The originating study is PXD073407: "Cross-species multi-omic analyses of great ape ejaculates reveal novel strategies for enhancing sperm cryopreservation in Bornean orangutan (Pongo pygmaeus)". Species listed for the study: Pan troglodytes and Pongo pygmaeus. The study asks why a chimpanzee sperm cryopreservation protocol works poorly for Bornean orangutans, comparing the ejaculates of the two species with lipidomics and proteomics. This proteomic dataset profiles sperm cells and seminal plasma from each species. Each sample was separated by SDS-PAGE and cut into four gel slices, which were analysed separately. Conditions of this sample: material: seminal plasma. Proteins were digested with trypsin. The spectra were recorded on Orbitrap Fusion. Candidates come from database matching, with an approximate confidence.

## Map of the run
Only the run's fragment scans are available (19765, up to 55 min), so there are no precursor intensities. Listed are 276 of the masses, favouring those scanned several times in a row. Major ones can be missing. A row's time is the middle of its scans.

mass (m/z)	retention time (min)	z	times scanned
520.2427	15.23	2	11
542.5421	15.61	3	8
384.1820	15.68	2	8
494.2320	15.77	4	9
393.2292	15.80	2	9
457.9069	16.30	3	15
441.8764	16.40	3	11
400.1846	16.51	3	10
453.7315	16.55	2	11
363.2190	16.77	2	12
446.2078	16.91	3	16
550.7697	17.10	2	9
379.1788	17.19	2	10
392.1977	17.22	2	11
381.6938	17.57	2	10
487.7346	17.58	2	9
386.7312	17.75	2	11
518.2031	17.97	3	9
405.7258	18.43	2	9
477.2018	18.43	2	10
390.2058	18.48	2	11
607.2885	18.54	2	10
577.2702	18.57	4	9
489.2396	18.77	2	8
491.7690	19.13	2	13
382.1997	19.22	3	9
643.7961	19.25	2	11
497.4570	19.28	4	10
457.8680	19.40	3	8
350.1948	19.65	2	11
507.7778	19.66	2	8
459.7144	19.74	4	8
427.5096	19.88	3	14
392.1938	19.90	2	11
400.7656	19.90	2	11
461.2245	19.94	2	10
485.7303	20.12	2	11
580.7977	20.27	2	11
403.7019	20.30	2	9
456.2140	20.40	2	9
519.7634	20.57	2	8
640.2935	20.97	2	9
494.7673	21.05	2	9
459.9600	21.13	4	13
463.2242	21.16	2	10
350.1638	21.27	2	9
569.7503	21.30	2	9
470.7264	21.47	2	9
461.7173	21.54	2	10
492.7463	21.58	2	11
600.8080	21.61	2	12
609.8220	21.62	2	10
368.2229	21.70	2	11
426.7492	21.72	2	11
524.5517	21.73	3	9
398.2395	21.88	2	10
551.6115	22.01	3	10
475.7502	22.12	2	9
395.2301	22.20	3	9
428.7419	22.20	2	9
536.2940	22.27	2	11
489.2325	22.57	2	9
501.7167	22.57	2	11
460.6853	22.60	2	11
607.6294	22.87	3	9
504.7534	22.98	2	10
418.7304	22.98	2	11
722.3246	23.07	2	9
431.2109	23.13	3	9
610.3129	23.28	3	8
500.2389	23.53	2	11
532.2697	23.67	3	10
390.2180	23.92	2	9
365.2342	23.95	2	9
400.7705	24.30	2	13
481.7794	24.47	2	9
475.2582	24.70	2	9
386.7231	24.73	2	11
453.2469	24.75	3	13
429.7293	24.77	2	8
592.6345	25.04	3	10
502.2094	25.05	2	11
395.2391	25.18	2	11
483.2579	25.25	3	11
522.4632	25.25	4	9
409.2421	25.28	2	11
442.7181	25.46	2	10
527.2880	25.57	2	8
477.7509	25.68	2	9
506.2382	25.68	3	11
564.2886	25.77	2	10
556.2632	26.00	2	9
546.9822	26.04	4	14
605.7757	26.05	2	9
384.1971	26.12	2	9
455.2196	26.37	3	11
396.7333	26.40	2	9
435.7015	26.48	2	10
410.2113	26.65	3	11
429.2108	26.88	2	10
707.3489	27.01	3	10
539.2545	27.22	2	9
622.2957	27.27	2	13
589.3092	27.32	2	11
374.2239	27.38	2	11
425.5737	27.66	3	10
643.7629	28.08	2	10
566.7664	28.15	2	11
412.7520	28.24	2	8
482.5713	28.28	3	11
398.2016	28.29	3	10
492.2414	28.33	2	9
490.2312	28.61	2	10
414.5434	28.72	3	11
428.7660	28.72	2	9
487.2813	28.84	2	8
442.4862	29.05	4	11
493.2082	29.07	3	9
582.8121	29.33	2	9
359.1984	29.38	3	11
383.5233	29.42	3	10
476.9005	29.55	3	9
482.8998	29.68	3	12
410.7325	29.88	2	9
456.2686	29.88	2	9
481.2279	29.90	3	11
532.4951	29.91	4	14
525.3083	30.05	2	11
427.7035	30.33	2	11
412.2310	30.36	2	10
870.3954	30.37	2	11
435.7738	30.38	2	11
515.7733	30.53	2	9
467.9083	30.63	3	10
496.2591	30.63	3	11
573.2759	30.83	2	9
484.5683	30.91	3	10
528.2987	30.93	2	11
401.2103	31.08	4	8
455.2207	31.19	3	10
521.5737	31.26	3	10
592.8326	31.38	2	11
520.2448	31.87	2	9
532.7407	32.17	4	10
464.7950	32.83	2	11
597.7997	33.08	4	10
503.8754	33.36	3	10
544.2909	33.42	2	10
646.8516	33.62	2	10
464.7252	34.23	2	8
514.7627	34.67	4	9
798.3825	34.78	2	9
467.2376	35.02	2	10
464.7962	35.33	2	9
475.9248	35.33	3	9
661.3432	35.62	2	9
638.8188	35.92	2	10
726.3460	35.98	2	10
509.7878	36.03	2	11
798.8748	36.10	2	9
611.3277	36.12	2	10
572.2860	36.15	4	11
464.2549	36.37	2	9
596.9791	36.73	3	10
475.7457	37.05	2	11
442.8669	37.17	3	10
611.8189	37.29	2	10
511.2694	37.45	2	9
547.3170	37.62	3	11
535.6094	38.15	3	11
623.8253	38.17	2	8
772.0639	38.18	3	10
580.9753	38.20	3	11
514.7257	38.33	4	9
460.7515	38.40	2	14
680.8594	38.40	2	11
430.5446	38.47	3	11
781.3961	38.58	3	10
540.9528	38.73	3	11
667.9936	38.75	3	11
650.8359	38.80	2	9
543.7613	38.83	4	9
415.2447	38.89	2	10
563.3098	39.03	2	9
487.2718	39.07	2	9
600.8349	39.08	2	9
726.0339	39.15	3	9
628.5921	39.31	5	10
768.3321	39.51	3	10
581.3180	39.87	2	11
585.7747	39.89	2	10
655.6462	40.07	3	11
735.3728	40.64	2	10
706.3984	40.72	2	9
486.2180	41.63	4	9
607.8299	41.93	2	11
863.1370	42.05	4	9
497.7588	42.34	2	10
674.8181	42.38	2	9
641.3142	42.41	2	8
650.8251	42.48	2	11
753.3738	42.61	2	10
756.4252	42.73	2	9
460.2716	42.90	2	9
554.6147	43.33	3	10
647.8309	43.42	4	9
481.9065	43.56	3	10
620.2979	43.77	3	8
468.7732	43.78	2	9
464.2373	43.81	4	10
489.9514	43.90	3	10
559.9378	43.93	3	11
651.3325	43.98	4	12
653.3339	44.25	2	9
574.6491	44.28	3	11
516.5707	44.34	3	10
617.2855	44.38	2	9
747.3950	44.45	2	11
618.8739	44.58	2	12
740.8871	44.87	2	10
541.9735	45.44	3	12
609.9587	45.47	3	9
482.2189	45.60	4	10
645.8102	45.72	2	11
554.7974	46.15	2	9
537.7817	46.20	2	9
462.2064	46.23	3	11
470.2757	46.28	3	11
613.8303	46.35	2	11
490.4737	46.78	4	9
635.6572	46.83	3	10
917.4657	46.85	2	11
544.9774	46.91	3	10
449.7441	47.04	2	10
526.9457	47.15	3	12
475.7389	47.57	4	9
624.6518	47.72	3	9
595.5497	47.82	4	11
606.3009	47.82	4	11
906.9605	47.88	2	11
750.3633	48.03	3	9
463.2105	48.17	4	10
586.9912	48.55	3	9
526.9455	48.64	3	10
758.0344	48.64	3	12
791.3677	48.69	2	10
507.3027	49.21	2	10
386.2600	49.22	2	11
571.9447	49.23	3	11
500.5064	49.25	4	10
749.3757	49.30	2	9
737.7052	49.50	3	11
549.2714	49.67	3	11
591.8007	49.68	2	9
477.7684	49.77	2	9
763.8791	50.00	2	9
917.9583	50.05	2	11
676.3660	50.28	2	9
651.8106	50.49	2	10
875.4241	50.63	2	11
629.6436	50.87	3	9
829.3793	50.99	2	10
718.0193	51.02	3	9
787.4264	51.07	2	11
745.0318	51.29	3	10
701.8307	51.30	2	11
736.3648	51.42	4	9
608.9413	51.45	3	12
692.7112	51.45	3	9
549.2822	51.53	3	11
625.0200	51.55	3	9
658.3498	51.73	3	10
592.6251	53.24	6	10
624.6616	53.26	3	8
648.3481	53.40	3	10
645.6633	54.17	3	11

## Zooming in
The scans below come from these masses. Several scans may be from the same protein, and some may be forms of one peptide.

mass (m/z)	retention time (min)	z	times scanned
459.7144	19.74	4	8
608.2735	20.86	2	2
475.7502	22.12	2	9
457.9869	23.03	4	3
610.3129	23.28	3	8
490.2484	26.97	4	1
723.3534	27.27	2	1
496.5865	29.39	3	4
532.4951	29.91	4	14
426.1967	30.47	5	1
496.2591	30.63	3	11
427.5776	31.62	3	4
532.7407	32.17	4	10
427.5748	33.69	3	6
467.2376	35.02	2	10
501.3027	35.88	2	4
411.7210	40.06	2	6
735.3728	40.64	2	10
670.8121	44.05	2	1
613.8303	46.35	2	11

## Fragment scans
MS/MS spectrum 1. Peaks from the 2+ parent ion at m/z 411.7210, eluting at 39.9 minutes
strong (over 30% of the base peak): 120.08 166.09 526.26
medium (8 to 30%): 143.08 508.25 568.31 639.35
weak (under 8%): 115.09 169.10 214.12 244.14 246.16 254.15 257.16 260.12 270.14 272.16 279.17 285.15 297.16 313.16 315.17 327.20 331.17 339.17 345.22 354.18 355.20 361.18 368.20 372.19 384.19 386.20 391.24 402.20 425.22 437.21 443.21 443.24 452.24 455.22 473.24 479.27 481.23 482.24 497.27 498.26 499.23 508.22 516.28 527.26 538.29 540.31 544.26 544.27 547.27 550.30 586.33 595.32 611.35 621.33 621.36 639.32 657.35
Assignment: AAAATGTIF
Confidence in the match: 98%
Protein: SERPINA5 isoform 1 (SERPINA5, A0A6D2Y2U2, Pan troglodytes)
Interpreted peaks: 166.09 y1; 120.08 immonium F; 526.26 b7-H2O; 639.35 b8-H2O; 143.08 b2; 279.17 y2; 544.27 b7; 425.22 b6-H2O; 214.12 b3; 285.15 b4; 115.09 a2; 386.20 b5; 538.29 y5; 260.12 int(TGT); 516.28 a7; 272.16 int(GTI); 657.35 b8

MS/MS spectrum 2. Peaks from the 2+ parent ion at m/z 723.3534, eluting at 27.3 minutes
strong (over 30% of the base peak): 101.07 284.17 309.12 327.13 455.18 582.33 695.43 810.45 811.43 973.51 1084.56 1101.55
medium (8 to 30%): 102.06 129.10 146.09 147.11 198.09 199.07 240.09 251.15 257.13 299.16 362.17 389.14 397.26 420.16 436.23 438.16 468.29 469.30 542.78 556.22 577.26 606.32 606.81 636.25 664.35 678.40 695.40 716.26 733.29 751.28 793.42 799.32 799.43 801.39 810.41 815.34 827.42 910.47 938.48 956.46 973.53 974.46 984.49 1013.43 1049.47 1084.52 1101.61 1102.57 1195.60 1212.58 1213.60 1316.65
Assignment: ESQQYDLNALHK
Confidence in the match: 99%
Protein: Semenogelin-2 (SEMG2, P0C7A5, Pongo pygmaeus)
Interpreted peaks: 973.51 y8; 1084.56 y9-NH3; 582.33 y5; 284.17 y2; 810.45 y7; 455.18 b4-H2O; 327.13 b3-H2O; 1101.55 y9; 129.10 y1-H2O; 468.29 y4; 606.81 y10-NH3^2+; 1316.65 y11; 397.26 y3; 199.07 b2-H2O; 733.29 b6-H2O; 606.32 y10-H2O^2+; 147.11 y1; 542.78 y9-NH3^2+; 678.40 y6-NH3; 1212.58 y10-NH3; 102.06 a1; 257.13 int(QQ); 751.28 b6; 793.42 y7-NH3

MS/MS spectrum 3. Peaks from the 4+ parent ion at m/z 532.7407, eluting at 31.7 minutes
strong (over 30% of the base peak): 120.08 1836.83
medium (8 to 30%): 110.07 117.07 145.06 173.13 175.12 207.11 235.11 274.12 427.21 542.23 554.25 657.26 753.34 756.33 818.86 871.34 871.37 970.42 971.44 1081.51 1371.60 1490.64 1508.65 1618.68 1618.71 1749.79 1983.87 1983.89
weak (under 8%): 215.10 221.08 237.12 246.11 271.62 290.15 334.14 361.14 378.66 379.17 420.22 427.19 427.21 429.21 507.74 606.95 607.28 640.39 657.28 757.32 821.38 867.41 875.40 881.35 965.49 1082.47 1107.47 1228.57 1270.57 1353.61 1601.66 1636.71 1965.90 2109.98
Assignment: GSFSIQHTYHVDVN(+0.98)DHDR
Confidence in the match: 99%
Protein: Semenogelin-2 (SEMG2, P0C7A5, Pongo pygmaeus)
Interpreted peaks: 120.08 immonium F; 1836.83 y15; 657.26 y5; 871.34 y7; 1983.89 y16; 1508.65 y12; 427.21 y3; 207.11 int(SF-CO); 145.06 b2; 542.23 y4; 117.07 a2; 1749.79 y14; 1618.71 y13-H2O; 175.12 y1; 756.33 y6; 274.12 b3-H2O; 1371.60 y11; 970.42 y8; 110.07 immonium H; 554.25 y9^2+; 1490.64 y12-H2O; 818.86 y13^2+; 235.11 int(SF); 1965.90 y16-H2O; 1353.61 y11-H2O; 1636.71 y13; 361.14 b4-H2O; 1107.47 y9; 379.17 b4; 290.15 y2; 1270.57 y10; 378.66 y6^2+; 875.40 y14^2+; 271.62 y4^2+; 215.10 int(VD)

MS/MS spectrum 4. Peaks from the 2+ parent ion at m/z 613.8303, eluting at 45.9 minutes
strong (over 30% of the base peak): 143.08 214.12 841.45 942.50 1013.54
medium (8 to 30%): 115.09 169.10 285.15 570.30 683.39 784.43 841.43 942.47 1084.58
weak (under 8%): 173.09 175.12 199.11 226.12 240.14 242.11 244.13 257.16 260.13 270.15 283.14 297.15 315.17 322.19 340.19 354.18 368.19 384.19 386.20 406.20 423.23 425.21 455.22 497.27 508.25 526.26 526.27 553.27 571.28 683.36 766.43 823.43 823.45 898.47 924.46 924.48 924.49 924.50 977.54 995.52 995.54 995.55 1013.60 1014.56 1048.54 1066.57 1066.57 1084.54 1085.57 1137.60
Against scan 1, this peptide measures about 404.22 Da heavier. Shared peaks include that scan's b2, b3, b4 and b5. Shifted by that mass: scan 1's y1 to 570.30 (y4 here), y2 to 683.39 (y5 here), y5 to 942.50 (y8 here).
Assignment: AAAATGTIFTFR
Confidence in the match: 99%
Protein: SERPINA5 isoform 1 (SERPINA5, A0A6D2Y2U2, Pan troglodytes)
Interpreted peaks: 942.50 y8; 841.45 y7; 214.12 b3; 143.08 b2; 1013.54 y9; 570.30 y4; 1084.58 y10; 115.09 a2; 784.43 y6; 683.39 y5; 285.15 b4; 423.23 y3; 257.16 a4; 175.12 y1; 995.54 y9-H2O; 244.13 int(AAT); 368.19 b5-H2O; 386.20 b5; 924.49 y8-H2O; 315.17 int(AAAT); 1066.57 y10-H2O; 322.19 y2; 173.09 int(AT); 242.11 int(TGT-H2O); 226.12 int(AAT-H2O); 823.45 y7-H2O; 1137.60 y11-H2O; 553.27 y4-NH3; 425.21 b6-H2O; 260.13 int(TGT); 526.26 b7-H2O; 766.43 y6-H2O

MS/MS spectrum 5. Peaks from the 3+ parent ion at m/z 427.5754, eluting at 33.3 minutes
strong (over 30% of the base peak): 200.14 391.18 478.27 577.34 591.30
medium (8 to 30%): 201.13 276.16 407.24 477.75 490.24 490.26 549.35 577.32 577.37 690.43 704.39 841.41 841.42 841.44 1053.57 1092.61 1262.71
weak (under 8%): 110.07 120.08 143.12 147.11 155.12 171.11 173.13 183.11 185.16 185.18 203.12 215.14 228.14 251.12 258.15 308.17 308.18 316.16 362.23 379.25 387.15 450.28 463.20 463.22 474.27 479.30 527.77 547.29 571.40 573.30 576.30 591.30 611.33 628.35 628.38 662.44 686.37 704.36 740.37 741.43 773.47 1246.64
Assignment: TSFKLIDLSEK
Confidence in the match: 90%
Protein: Titin (CK820_G0001627, A0A2J8PRF8, Pan troglodytes)
Interpreted peaks: 591.30 y5; 577.34 b5; 276.16 y2; 704.39 y6; 1092.61 y9; 258.15 y2-H2O; 147.11 y1; 686.37 y6-H2O; 308.17 a3; 120.08 immonium F; 573.30 y5-H2O

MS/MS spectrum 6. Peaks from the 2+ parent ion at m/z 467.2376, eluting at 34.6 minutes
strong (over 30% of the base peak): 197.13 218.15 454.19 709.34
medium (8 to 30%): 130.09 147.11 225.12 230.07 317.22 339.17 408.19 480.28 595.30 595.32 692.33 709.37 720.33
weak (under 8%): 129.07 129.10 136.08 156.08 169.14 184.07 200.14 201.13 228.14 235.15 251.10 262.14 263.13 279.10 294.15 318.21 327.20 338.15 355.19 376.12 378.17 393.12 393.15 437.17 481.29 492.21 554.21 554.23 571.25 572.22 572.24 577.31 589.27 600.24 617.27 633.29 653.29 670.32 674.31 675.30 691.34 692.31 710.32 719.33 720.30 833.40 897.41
Assignment: (-17.03)-QINDYVAK
Confidence in the match: 99%
Protein: SERPINA5 isoform 1 (SERPINA5, A0A6D2Y2U2, Pan troglodytes)
Interpreted peaks: 197.13 a2; 218.15 y2; 709.34 y6; 454.19 b4; 147.11 y1; 480.28 y4; 595.32 y5; 317.22 y3; 692.33 y6-NH3; 339.17 b3; 225.12 b2; 130.09 y1-NH3; 129.10 y1-H2O; 136.08 immonium Y; 437.17 b4-NH3; 492.21 int(NDYV); 617.27 b5; 355.19 y6^2+; 600.24 b5-NH3; 691.34 y6-H2O; 279.10 int(DY); 378.17 int(DYV); 577.31 y5-H2O

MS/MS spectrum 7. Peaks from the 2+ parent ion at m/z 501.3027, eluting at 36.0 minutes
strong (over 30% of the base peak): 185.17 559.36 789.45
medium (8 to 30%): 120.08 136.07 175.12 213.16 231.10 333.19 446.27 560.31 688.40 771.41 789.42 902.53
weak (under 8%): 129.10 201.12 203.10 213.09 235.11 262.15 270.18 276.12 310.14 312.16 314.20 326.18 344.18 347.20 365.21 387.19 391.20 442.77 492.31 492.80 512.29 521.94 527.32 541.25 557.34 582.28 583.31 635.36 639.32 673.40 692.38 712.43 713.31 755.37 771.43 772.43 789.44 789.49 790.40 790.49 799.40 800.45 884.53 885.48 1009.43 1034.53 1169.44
Assignment: VLTEIIASR
Confidence in the match: 99%
Protein: Annexin A5 (ANXA5, Q5R1W0, Pan troglodytes)
Interpreted peaks: 789.45 y7; 185.17 a2; 559.36 y5; 688.40 y6; 213.16 b2; 446.27 y4; 902.53 y8; 231.10 int(TE); 333.19 y3; 175.12 y1; 213.09 int(TE-H2O); 203.10 int(TE-CO); 344.18 int(LTE); 262.15 y2; 884.53 y8-H2O; 442.77 y8-H2O^2+; 772.43 y7-NH3; 771.43 y7-H2O

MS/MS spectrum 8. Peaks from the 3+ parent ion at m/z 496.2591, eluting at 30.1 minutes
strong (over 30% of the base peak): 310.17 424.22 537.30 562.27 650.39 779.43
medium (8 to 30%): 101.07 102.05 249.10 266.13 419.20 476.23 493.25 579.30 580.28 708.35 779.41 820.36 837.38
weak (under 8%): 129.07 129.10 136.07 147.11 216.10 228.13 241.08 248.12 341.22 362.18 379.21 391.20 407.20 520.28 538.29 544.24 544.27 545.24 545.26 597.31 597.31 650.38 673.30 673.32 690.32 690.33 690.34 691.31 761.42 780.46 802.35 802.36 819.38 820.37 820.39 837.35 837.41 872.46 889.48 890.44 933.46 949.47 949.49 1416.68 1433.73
Assignment: QHLGGSQELLNYK
Confidence in the match: 99%
Protein: Semenogelin-2 (SEMG2, P0C7A5, Pongo pygmaeus)
Interpreted peaks: 537.30 y4; 650.39 y5; 779.43 y6; 424.22 y3; 310.17 y2; 562.27 b6-H2O; 580.28 b6; 837.38 b8; 708.35 b7; 102.05 immonium E; 820.36 b8-NH3; 493.25 b5; 249.10 b2-NH3; 476.23 b5-NH3; 101.07 a1; 419.20 b8^2+; 266.13 b2; 761.42 y6-H2O; 379.21 b3; 147.11 y1; 228.13 int(LN); 407.20 y3-NH3; 889.48 y7-H2O; 690.33 b7-H2O; 691.31 b7-NH3; 362.18 b3-NH3; 341.22 int(LLN); 890.44 y7-NH3; 248.12 b2-H2O; 933.46 b9-NH3; 129.10 y1-H2O; 391.20 int(LNY); 819.38 b8-H2O; 136.07 immonium Y; 520.28 y4-NH3; 216.10 int(SQ)

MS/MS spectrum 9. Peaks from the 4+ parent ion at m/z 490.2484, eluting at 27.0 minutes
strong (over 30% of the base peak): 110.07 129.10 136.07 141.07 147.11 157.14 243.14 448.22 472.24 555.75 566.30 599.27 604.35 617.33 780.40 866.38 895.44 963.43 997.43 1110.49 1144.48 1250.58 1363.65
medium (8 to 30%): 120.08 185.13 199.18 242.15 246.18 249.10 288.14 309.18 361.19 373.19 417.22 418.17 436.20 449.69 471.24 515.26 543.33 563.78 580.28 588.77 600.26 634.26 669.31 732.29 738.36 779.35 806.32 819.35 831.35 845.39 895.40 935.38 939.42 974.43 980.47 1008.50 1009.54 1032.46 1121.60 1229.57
Against scan 8, the neutral mass is about 471.21 Da heavier. Recurring here: scan 8's b6. Moved by the same mass: scan 8's y3 to 895.44 (y7 here), y4 to 1008.50 (y8 here), y5 to 1121.60 (y9 here).
Assignment: QHLGGSQELLN(+0.98)YKQEGR
Confidence in the match: 90%
Protein: Semenogelin-2 (SEMG2, P0C7A5, Pongo pygmaeus)
Interpreted peaks: 110.07 immonium H; 780.40 y6; 895.44 y7; 448.22 y7^2+; 617.33 y5; 249.10 b2-NH3; 580.28 b6; 1121.60 y9; 309.18 y5^2+; 471.24 y4-H2O; 361.19 y3; 1008.50 y8

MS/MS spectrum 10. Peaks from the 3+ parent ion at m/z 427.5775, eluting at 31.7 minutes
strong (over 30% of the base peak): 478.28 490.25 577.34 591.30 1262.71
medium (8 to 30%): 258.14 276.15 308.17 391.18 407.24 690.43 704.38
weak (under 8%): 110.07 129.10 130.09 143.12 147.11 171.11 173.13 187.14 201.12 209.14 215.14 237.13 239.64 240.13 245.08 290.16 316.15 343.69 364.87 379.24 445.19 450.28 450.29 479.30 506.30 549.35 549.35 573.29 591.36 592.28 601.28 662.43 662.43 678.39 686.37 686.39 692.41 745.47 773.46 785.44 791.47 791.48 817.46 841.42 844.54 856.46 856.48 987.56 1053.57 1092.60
The same precursor as scan 5, but 2 min earlier. Shared peaks include scan 5's y1, y2, y5 and y6.
Assignment: TSFKLIDLSEK
Confidence in the match: 90%
Protein: Titin (CK820_G0001627, A0A2J8PRF8, Pan troglodytes)
Interpreted peaks: 591.30 y5; 704.38 y6; 276.15 y2; 690.43 b6; 258.14 y2-H2O; 987.56 b9-H2O; 173.13 int(LS-CO); 201.12 int(LS); 147.11 y1; 686.37 y6-H2O; 129.10 y1-H2O; 316.15 int(DLS); 573.29 y5-H2O; 817.46 y7; 445.19 int(DLSE); 343.69 y6-H2O^2+; 130.09 y1-NH3

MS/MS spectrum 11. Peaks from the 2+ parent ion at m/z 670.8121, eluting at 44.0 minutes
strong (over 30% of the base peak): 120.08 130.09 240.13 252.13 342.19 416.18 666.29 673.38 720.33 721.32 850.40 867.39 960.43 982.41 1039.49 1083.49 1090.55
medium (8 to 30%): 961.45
Assignment: GTVTDFPGFDER
Confidence in the match: 90%
Protein: Annexin A5 (ANXA5, Q5R1W0, Pan troglodytes)
Interpreted peaks: 982.41 y8; 1083.49 y9; 867.39 y7; 720.33 y6; 240.13 b3-H2O

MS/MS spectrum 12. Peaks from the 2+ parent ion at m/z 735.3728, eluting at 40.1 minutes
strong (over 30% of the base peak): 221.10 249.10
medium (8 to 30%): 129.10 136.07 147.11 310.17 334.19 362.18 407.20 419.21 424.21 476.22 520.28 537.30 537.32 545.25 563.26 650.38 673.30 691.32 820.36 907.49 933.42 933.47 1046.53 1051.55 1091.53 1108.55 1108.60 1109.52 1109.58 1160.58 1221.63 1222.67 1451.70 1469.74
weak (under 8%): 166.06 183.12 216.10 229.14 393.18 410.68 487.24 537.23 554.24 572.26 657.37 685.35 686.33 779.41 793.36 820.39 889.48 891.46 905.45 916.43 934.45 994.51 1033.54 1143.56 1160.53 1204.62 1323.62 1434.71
Relative to scan 8, this peptide measures about 17.02 Da lighter. The peaks in common include scan 8's y1, y2, y3, y4 and y5. Shifted by that mass: that scan's b2 to 249.10, b3 to 362.18, b5 to 476.22, b6 to 563.26, b7 to 691.32.
Assignment: (-17.03)-QHLGGSQELLNYK
Confidence in the match: 99%
Protein: Semenogelin-2 (SEMG2, P0C7A5, Pongo pygmaeus)
Interpreted peaks: 249.10 b2; 221.10 a2; 1108.55 y10; 820.36 b8; 424.21 y3; 1469.74 parent; 362.18 b3; 1051.55 y9; 1221.63 y11; 310.17 y2; 334.19 a3; 545.25 b6-H2O; 933.42 b9; 537.30 y4; 650.38 y5; 147.11 y1; 476.22 b5; 407.20 y3-NH3; 129.10 y1-H2O; 673.30 b7-H2O; 691.32 b7; 1160.58 b11; 136.07 immonium Y; 1046.53 b10; 563.26 b6; 907.49 y7; 1091.53 y10-NH3; 520.28 y4-NH3; 916.43 b9-NH3; 905.45 a9; 1204.62 y11-NH3; 994.51 y8; 1323.62 b12; 216.10 int(SQ); 1143.56 b11-NH3; 1033.54 y9-H2O; 410.68 b8^2+; 889.48 y7-H2O

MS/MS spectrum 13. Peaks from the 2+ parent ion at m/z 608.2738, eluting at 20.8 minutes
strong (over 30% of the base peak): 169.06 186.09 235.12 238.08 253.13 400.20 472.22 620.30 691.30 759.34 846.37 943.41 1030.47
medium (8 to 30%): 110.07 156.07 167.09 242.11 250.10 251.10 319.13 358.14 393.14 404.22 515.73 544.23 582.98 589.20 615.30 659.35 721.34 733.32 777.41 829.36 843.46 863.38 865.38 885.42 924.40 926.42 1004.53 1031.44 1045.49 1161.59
Assignment: GQSPSGSSQFPH
Confidence in the match: 99%
Protein: Semenogelin-2 (SEMG2, P0C7A5, Pongo pygmaeus)
Interpreted peaks: 943.41 y9; 169.06 b2-NH3; 253.13 y2; 472.22 y9^2+; 186.09 b2; 235.12 y2-H2O; 846.37 y8; 1030.47 y10; 759.34 y7; 400.20 y3; 242.11 int(PSG); 110.07 immonium H; 156.07 y1; 515.73 y10^2+; 829.36 y8-NH3; 615.30 y5

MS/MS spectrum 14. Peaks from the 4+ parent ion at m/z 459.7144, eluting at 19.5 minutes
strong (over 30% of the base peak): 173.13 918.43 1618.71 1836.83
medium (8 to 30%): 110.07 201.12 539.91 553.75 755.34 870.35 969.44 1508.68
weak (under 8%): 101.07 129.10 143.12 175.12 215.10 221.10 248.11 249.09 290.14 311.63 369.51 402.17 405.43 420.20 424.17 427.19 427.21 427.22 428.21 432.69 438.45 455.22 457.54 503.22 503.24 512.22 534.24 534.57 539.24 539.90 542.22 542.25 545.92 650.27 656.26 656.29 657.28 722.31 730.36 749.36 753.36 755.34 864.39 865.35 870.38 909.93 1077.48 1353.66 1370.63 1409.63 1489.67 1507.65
Relative to scan 3, this peptide measures about 292.11 Da lighter. Shared peaks include that scan's y1, y2 and y3.
Assignment: SIQHTYHVDVNDHDR
Confidence in the match: 99%
Protein: Semenogelin-2 (SEMG2, P0C7A5, Pongo pygmaeus)
Interpreted peaks: 173.13 a2; 1618.71 y13-NH3; 969.44 y8; 201.12 b2; 110.07 immonium H; 755.34 y6; 553.75 y9^2+; 870.38 y7; 1370.63 y11; 656.26 y5; 290.14 y2; 503.22 y12^3+; 545.92 y13^3+; 175.12 y1; 1489.67 y12-H2O; 457.54 y11^3+; 455.22 parent-H2O^4+; 1409.63 b12; 1507.65 y12; 730.36 b6; 215.10 int(VD); 427.21 y3; 369.51 y9^3+

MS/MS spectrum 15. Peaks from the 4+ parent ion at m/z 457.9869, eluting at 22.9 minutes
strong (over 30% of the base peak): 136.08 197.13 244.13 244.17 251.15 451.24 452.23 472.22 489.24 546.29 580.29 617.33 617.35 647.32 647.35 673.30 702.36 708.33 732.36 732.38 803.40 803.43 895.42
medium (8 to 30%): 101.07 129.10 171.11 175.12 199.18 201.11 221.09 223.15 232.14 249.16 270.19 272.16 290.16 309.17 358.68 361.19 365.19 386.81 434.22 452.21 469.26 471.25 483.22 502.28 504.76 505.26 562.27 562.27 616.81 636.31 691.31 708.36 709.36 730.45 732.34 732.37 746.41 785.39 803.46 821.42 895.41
Relative to scan 9, this peptide measures about 129.05 Da lighter. Recurring here: that scan's y5 and y5^2+. Shifted by that mass: scan 9's y3 to 232.14 (y2 here).
Assignment: HLGGSQELLNYKQEGR
Confidence in the match: 99%
Protein: Semenogelin-2 (SEMG2, P0C7A5, Pongo pygmaeus)
Interpreted peaks: 489.24 y4; 452.23 b5; 580.29 b6; 136.08 immonium Y; 251.15 b2; 617.33 y5; 472.22 y4-NH3; 562.27 b6-H2O; 101.07 immonium Q; 223.15 a2; 232.14 y2; 365.19 b4; 434.22 b5-H2O; 616.81 y10-NH3^2+; 175.12 y1; 691.31 b7-H2O; 290.16 b3-H2O; 309.17 y5^2+

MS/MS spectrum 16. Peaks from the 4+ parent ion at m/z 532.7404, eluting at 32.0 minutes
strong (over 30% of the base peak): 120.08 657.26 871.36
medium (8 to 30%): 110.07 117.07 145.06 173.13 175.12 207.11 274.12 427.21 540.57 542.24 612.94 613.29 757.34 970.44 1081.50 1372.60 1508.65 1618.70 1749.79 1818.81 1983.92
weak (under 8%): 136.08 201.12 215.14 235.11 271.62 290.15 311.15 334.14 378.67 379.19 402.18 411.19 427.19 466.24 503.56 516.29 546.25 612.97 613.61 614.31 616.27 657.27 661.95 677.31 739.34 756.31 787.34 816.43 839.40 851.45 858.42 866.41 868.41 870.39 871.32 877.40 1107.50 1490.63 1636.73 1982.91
The same precursor as scan 3 and at about the same time. The peaks in common include scan 3's y5, y6^2+, y7, y8, y12, y13, y14 and y16.
Assignment: GSFSIQHTYHVDVN(+0.98)DHDR
Confidence in the match: 99%
Protein: Semenogelin-2 (SEMG2, P0C7A5, Pongo pygmaeus)
Interpreted peaks: 120.08 immonium F; 657.26 y5; 871.36 y7; 427.21 y3; 970.44 y8; 207.11 int(SF-CO); 1508.65 y12; 542.24 y4; 117.07 a2; 1818.81 y15-H2O; 1618.70 y13-H2O; 612.94 y15^3+; 1749.79 y14; 145.06 b2; 175.12 y1; 274.12 b3-H2O; 1983.92 y16; 110.07 immonium H; 613.61 b16^3+; 866.41 y14-H2O^2+; 1490.63 y12-H2O; 235.11 int(SF); 136.08 immonium Y; 1636.73 y13; 378.67 y6^2+; 677.31 y11-H2O^2+; 379.19 b7^2+; 546.25 y13^3+; 739.34 b7-H2O; 1107.50 y9; 271.62 y4^2+; 290.15 y2; 503.56 y12^3+; 858.42 b8

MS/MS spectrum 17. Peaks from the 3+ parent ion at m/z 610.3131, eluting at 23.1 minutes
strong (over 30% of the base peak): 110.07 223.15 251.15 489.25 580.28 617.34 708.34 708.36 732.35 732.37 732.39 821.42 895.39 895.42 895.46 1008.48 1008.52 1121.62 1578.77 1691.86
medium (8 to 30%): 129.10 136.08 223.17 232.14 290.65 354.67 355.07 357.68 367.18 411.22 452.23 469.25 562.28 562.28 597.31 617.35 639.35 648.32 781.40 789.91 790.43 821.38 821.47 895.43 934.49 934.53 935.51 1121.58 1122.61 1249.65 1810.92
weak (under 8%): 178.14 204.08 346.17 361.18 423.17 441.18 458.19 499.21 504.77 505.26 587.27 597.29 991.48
The same neutral mass as scan 15, at another charge and at about the same time. Recurring here: scan 15's b2, b5, b6, y2 and y5.
Assignment: HLGGSQELLNYKQEGR
Confidence in the match: 95%
Protein: Semenogelin-2 (SEMG2, P0C7A5, Pongo pygmaeus)
Interpreted peaks: 1578.77 y14; 617.34 y5; 110.07 immonium H; 1691.86 y15; 580.28 b6; 251.15 b2; 935.51 b9; 136.08 immonium Y; 290.65 b6^2+; 789.91 y14^2+; 781.40 y14-NH3^2+; 562.28 b6-H2O; 232.14 y2; 452.23 b5; 1249.65 y10; 361.18 y3

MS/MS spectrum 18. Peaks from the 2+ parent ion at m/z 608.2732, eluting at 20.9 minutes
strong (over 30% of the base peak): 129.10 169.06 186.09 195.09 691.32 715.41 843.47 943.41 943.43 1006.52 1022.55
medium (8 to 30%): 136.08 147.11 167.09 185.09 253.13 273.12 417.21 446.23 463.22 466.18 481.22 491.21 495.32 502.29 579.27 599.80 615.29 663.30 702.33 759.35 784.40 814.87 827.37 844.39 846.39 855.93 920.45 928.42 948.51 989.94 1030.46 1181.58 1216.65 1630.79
The same precursor as scan 13 and at about the same time. Shared peaks include that scan's b2, y2, y5, y7, y8, y9 and y10.
Assignment: GQSPSGSSQFPH
Confidence in the match: 99%
Protein: Semenogelin-2 (SEMG2, P0C7A5, Pongo pygmaeus)
Interpreted peaks: 186.09 b2; 169.06 b2-NH3; 943.43 y9; 273.12 b3; 253.13 y2; 846.39 y8; 1030.46 y10; 615.29 y5; 759.35 y7; 702.33 y6

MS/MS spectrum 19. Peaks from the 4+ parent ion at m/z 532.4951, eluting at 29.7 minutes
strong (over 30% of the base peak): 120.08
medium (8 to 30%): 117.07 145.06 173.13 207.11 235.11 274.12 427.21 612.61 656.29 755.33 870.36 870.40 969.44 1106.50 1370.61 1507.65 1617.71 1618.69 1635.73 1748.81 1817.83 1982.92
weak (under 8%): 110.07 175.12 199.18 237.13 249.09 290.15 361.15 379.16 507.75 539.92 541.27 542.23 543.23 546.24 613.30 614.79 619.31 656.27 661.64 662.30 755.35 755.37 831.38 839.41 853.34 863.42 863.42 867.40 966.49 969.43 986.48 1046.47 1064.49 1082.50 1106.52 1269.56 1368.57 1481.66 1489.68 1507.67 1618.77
Compared with scan 16, the neutral mass is about 0.98 Da lighter. Shared peaks include scan 16's b2, y1, y2, y3 and y4. Moved by the same mass: that scan's y5 to 656.27, y7 to 870.36, y8 to 969.44, y9 to 1106.50, y12 to 1507.67.
Assignment: GSFSIQHTYHVDVNDHDR
Confidence in the match: 99%
Protein: Semenogelin-2 (SEMG2, P0C7A5, Pongo pygmaeus)
Interpreted peaks: 120.08 immonium F; 207.11 int(SF-CO); 870.36 y7; 427.21 y3; 612.61 y15^3+; 1618.69 y13-NH3; 1635.73 y13; 117.07 a2; 235.11 int(SF); 1617.71 y13-H2O; 1370.61 y11; 145.06 b2; 274.12 b3-H2O; 1106.50 y9; 1748.81 y14; 1982.92 y16; 1817.83 y15-H2O; 969.44 y8; 1269.56 y10; 175.12 y1; 361.15 b4-H2O; 656.27 y5; 1507.67 y12; 379.16 b4; 661.64 y16^3+; 1489.68 y12-H2O; 755.35 y6; 290.15 y2; 853.34 y7-NH3; 542.23 y4

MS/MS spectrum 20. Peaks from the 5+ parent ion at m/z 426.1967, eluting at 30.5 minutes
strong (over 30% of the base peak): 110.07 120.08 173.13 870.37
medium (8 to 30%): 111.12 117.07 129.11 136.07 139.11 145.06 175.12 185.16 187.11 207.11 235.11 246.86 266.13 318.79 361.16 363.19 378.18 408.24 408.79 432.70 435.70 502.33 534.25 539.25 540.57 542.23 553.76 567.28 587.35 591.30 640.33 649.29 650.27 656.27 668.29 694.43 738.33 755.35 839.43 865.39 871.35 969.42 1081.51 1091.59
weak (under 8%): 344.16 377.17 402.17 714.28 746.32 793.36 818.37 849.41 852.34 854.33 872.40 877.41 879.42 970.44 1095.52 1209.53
The same neutral mass as scan 19, in a different charge state. Recurring here: scan 19's b2, y1, y4, y5, y6, y7 and y8.
Assignment: GSFSIQHTYHVDVNDHDR
Confidence in the match: 99%
Protein: Semenogelin-2 (SEMG2, P0C7A5, Pongo pygmaeus)
Interpreted peaks: 120.08 immonium F; 870.37 y7; 110.07 immonium H; 969.42 y8; 656.27 y5; 145.06 b2; 117.07 a2; 755.35 y6; 553.76 y9^2+; 175.12 y1; 136.07 immonium Y; 542.23 y4; 738.33 y6-NH3; 402.17 int(HTY); 852.34 y7-H2O; 793.36 b14^2+; 818.37 y13^2+

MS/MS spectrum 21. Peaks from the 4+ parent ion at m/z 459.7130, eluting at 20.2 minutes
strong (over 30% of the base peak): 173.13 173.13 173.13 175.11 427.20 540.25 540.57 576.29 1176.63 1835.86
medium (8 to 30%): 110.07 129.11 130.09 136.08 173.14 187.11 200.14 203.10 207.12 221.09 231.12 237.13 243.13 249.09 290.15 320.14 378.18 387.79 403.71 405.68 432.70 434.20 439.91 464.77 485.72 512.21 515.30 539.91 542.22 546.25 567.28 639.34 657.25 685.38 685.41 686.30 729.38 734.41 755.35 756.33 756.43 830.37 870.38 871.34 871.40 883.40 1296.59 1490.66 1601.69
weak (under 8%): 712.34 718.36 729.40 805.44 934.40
The same precursor as scan 14. Recurring here: that scan's y3, y6 and y7.
Assignment: SIQHTYHVDVNDHDR
Confidence in the match: 50%
Protein: Semenogelin-2 (SEMG2, P0C7A5, Pongo pygmaeus), if the peptide is right
Interpreted peaks: 173.13 a2; 427.20 y3; 870.38 y7; 110.07 immonium H; 136.08 immonium Y; 542.22 y4; 1490.66 y12-NH3; 434.20 b7^2+; 755.35 y6; 378.18 y6^2+; 712.34 b6-H2O

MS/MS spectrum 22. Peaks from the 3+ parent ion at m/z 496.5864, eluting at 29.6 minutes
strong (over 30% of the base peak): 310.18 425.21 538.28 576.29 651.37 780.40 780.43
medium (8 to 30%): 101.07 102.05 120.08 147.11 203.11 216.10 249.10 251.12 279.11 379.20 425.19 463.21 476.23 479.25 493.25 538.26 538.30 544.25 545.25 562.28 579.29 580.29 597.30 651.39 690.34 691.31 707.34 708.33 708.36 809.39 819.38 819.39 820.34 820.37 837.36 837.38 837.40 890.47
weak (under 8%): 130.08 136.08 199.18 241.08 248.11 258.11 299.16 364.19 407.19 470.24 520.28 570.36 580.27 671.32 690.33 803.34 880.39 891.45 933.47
Compared with scan 8, the neutral mass is about 0.98 Da heavier. Recurring here: scan 8's b3, b5, b6, b8, y1 and y2. Moved by the same mass: that scan's y3 to 425.21, y4 to 538.28, y5 to 651.37, y6 to 780.40.
Assignment: QHLGGSQELLN(+0.98)YK
Confidence in the match: 99%
Protein: Semenogelin-2 (SEMG2, P0C7A5, Pongo pygmaeus)
Interpreted peaks: 310.18 y2; 538.28 y4; 425.21 y3; 651.37 y5; 780.40 y6; 837.38 b8; 820.37 b8-NH3; 562.28 b6-H2O; 147.11 y1; 580.29 b6; 493.25 b5; 102.05 immonium E; 476.23 b5-NH3; 249.10 b2-NH3; 890.47 y7-H2O; 379.20 b3; 819.38 b8-H2O; 691.31 b7-NH3; 407.19 y3-H2O; 671.32 b12^2+; 248.11 b2-H2O; 520.28 y4-H2O; 136.08 immonium Y; 690.33 b7-H2O; 891.45 y7-NH3; 130.08 y1-NH3

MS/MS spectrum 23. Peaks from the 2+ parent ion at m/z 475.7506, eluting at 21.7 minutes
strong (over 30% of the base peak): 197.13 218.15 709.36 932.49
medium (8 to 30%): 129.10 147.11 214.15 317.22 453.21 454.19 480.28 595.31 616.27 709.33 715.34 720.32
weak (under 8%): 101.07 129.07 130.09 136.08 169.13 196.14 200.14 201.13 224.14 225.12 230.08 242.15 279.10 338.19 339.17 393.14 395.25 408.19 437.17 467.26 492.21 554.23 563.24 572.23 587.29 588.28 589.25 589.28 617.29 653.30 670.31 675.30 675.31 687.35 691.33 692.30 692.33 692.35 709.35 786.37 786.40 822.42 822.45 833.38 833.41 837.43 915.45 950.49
Against scan 6, the neutral mass is about 17.03 Da heavier. The peaks in common include that scan's y1, y2, y3, y4, y5 and y6. Shifted by that mass: scan 6's b2 to 242.15.
Assignment: QINDYVAK
Confidence in the match: 99%
Protein: SERPINA5 isoform 1 (SERPINA5, A0A6D2Y2U2, Pan troglodytes)
Interpreted peaks: 218.15 y2; 214.15 a2; 480.28 y4; 147.11 y1; 616.27 b5-H2O; 595.31 y5; 454.19 b4-NH3; 715.34 b6-H2O; 317.22 y3; 453.21 b4-H2O; 129.10 y1-H2O; 393.14 int(NDY); 130.09 y1-NH3; 692.33 y6-NH3; 786.37 b7-H2O; 339.17 b3-NH3; 136.08 immonium Y; 822.45 y7; 225.12 b2-NH3; 492.21 int(NDYV); 224.14 b2-H2O; 200.14 y2-H2O; 101.07 a1; 242.15 b2; 709.35 y6; 338.19 b3-H2O; 691.33 y6-H2O; 950.49 parent

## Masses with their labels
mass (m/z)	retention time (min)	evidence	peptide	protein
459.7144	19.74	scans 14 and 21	SIQHTYHVDVNDHDR	SEMG2
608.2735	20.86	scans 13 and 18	GQSPSGSSQFPH	SEMG2
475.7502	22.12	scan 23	QINDYVAK	SERPINA5
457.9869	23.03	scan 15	HLGGSQELLNYKQEGR	SEMG2
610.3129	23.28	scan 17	HLGGSQELLNYKQEGR	SEMG2
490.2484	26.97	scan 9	QHLGGSQELLN(+0.98)YKQEGR	SEMG2
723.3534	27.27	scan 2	ESQQYDLNALHK	SEMG2
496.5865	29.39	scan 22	QHLGGSQELLN(+0.98)YK	SEMG2
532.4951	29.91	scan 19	GSFSIQHTYHVDVNDHDR	SEMG2
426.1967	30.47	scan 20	GSFSIQHTYHVDVNDHDR	SEMG2
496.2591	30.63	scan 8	QHLGGSQELLNYK	SEMG2
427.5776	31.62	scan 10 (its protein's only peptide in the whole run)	TSFKLIDLSEK	Titin (A0A2J8PRF8) (rests on one peptide)
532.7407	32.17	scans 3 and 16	GSFSIQHTYHVDVN(+0.98)DHDR	SEMG2
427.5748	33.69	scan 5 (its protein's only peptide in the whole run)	TSFKLIDLSEK	Titin (A0A2J8PRF8) (rests on one peptide)
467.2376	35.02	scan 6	(-17.03)-QINDYVAK	SERPINA5
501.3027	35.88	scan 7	VLTEIIASR	ANXA5
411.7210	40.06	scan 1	AAAATGTIF	SERPINA5
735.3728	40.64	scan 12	(-17.03)-QHLGGSQELLNYK	SEMG2
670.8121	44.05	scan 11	GTVTDFPGFDER	ANXA5
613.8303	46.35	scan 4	AAAATGTIFTFR	SERPINA5

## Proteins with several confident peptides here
- Scans 1, 4, 6 and 23: 3 peptides of SERPINA5 isoform 1 (SERPINA5, A0A6D2Y2U2, Pan troglodytes). These scans cover residues 171-178 and 362-373 of its 406 residues.
- Scans 2, 3, 8, 9, 12, 13, 14, 15, 16, 17, 18, 19, 20 and 22: 7 peptides of Semenogelin-2 (SEMG2, P0C7A5, Pongo pygmaeus). These scans cover residues 30-41, 61-78, 81-92 and 98-114 of its 581 residues. Scan 21 may belong here too.
- Scans 7 and 11: 2 peptides of Annexin A5 (ANXA5, Q5R1W0, Pan troglodytes). These scans cover residues 7-18 and 109-117 of its 320 residues.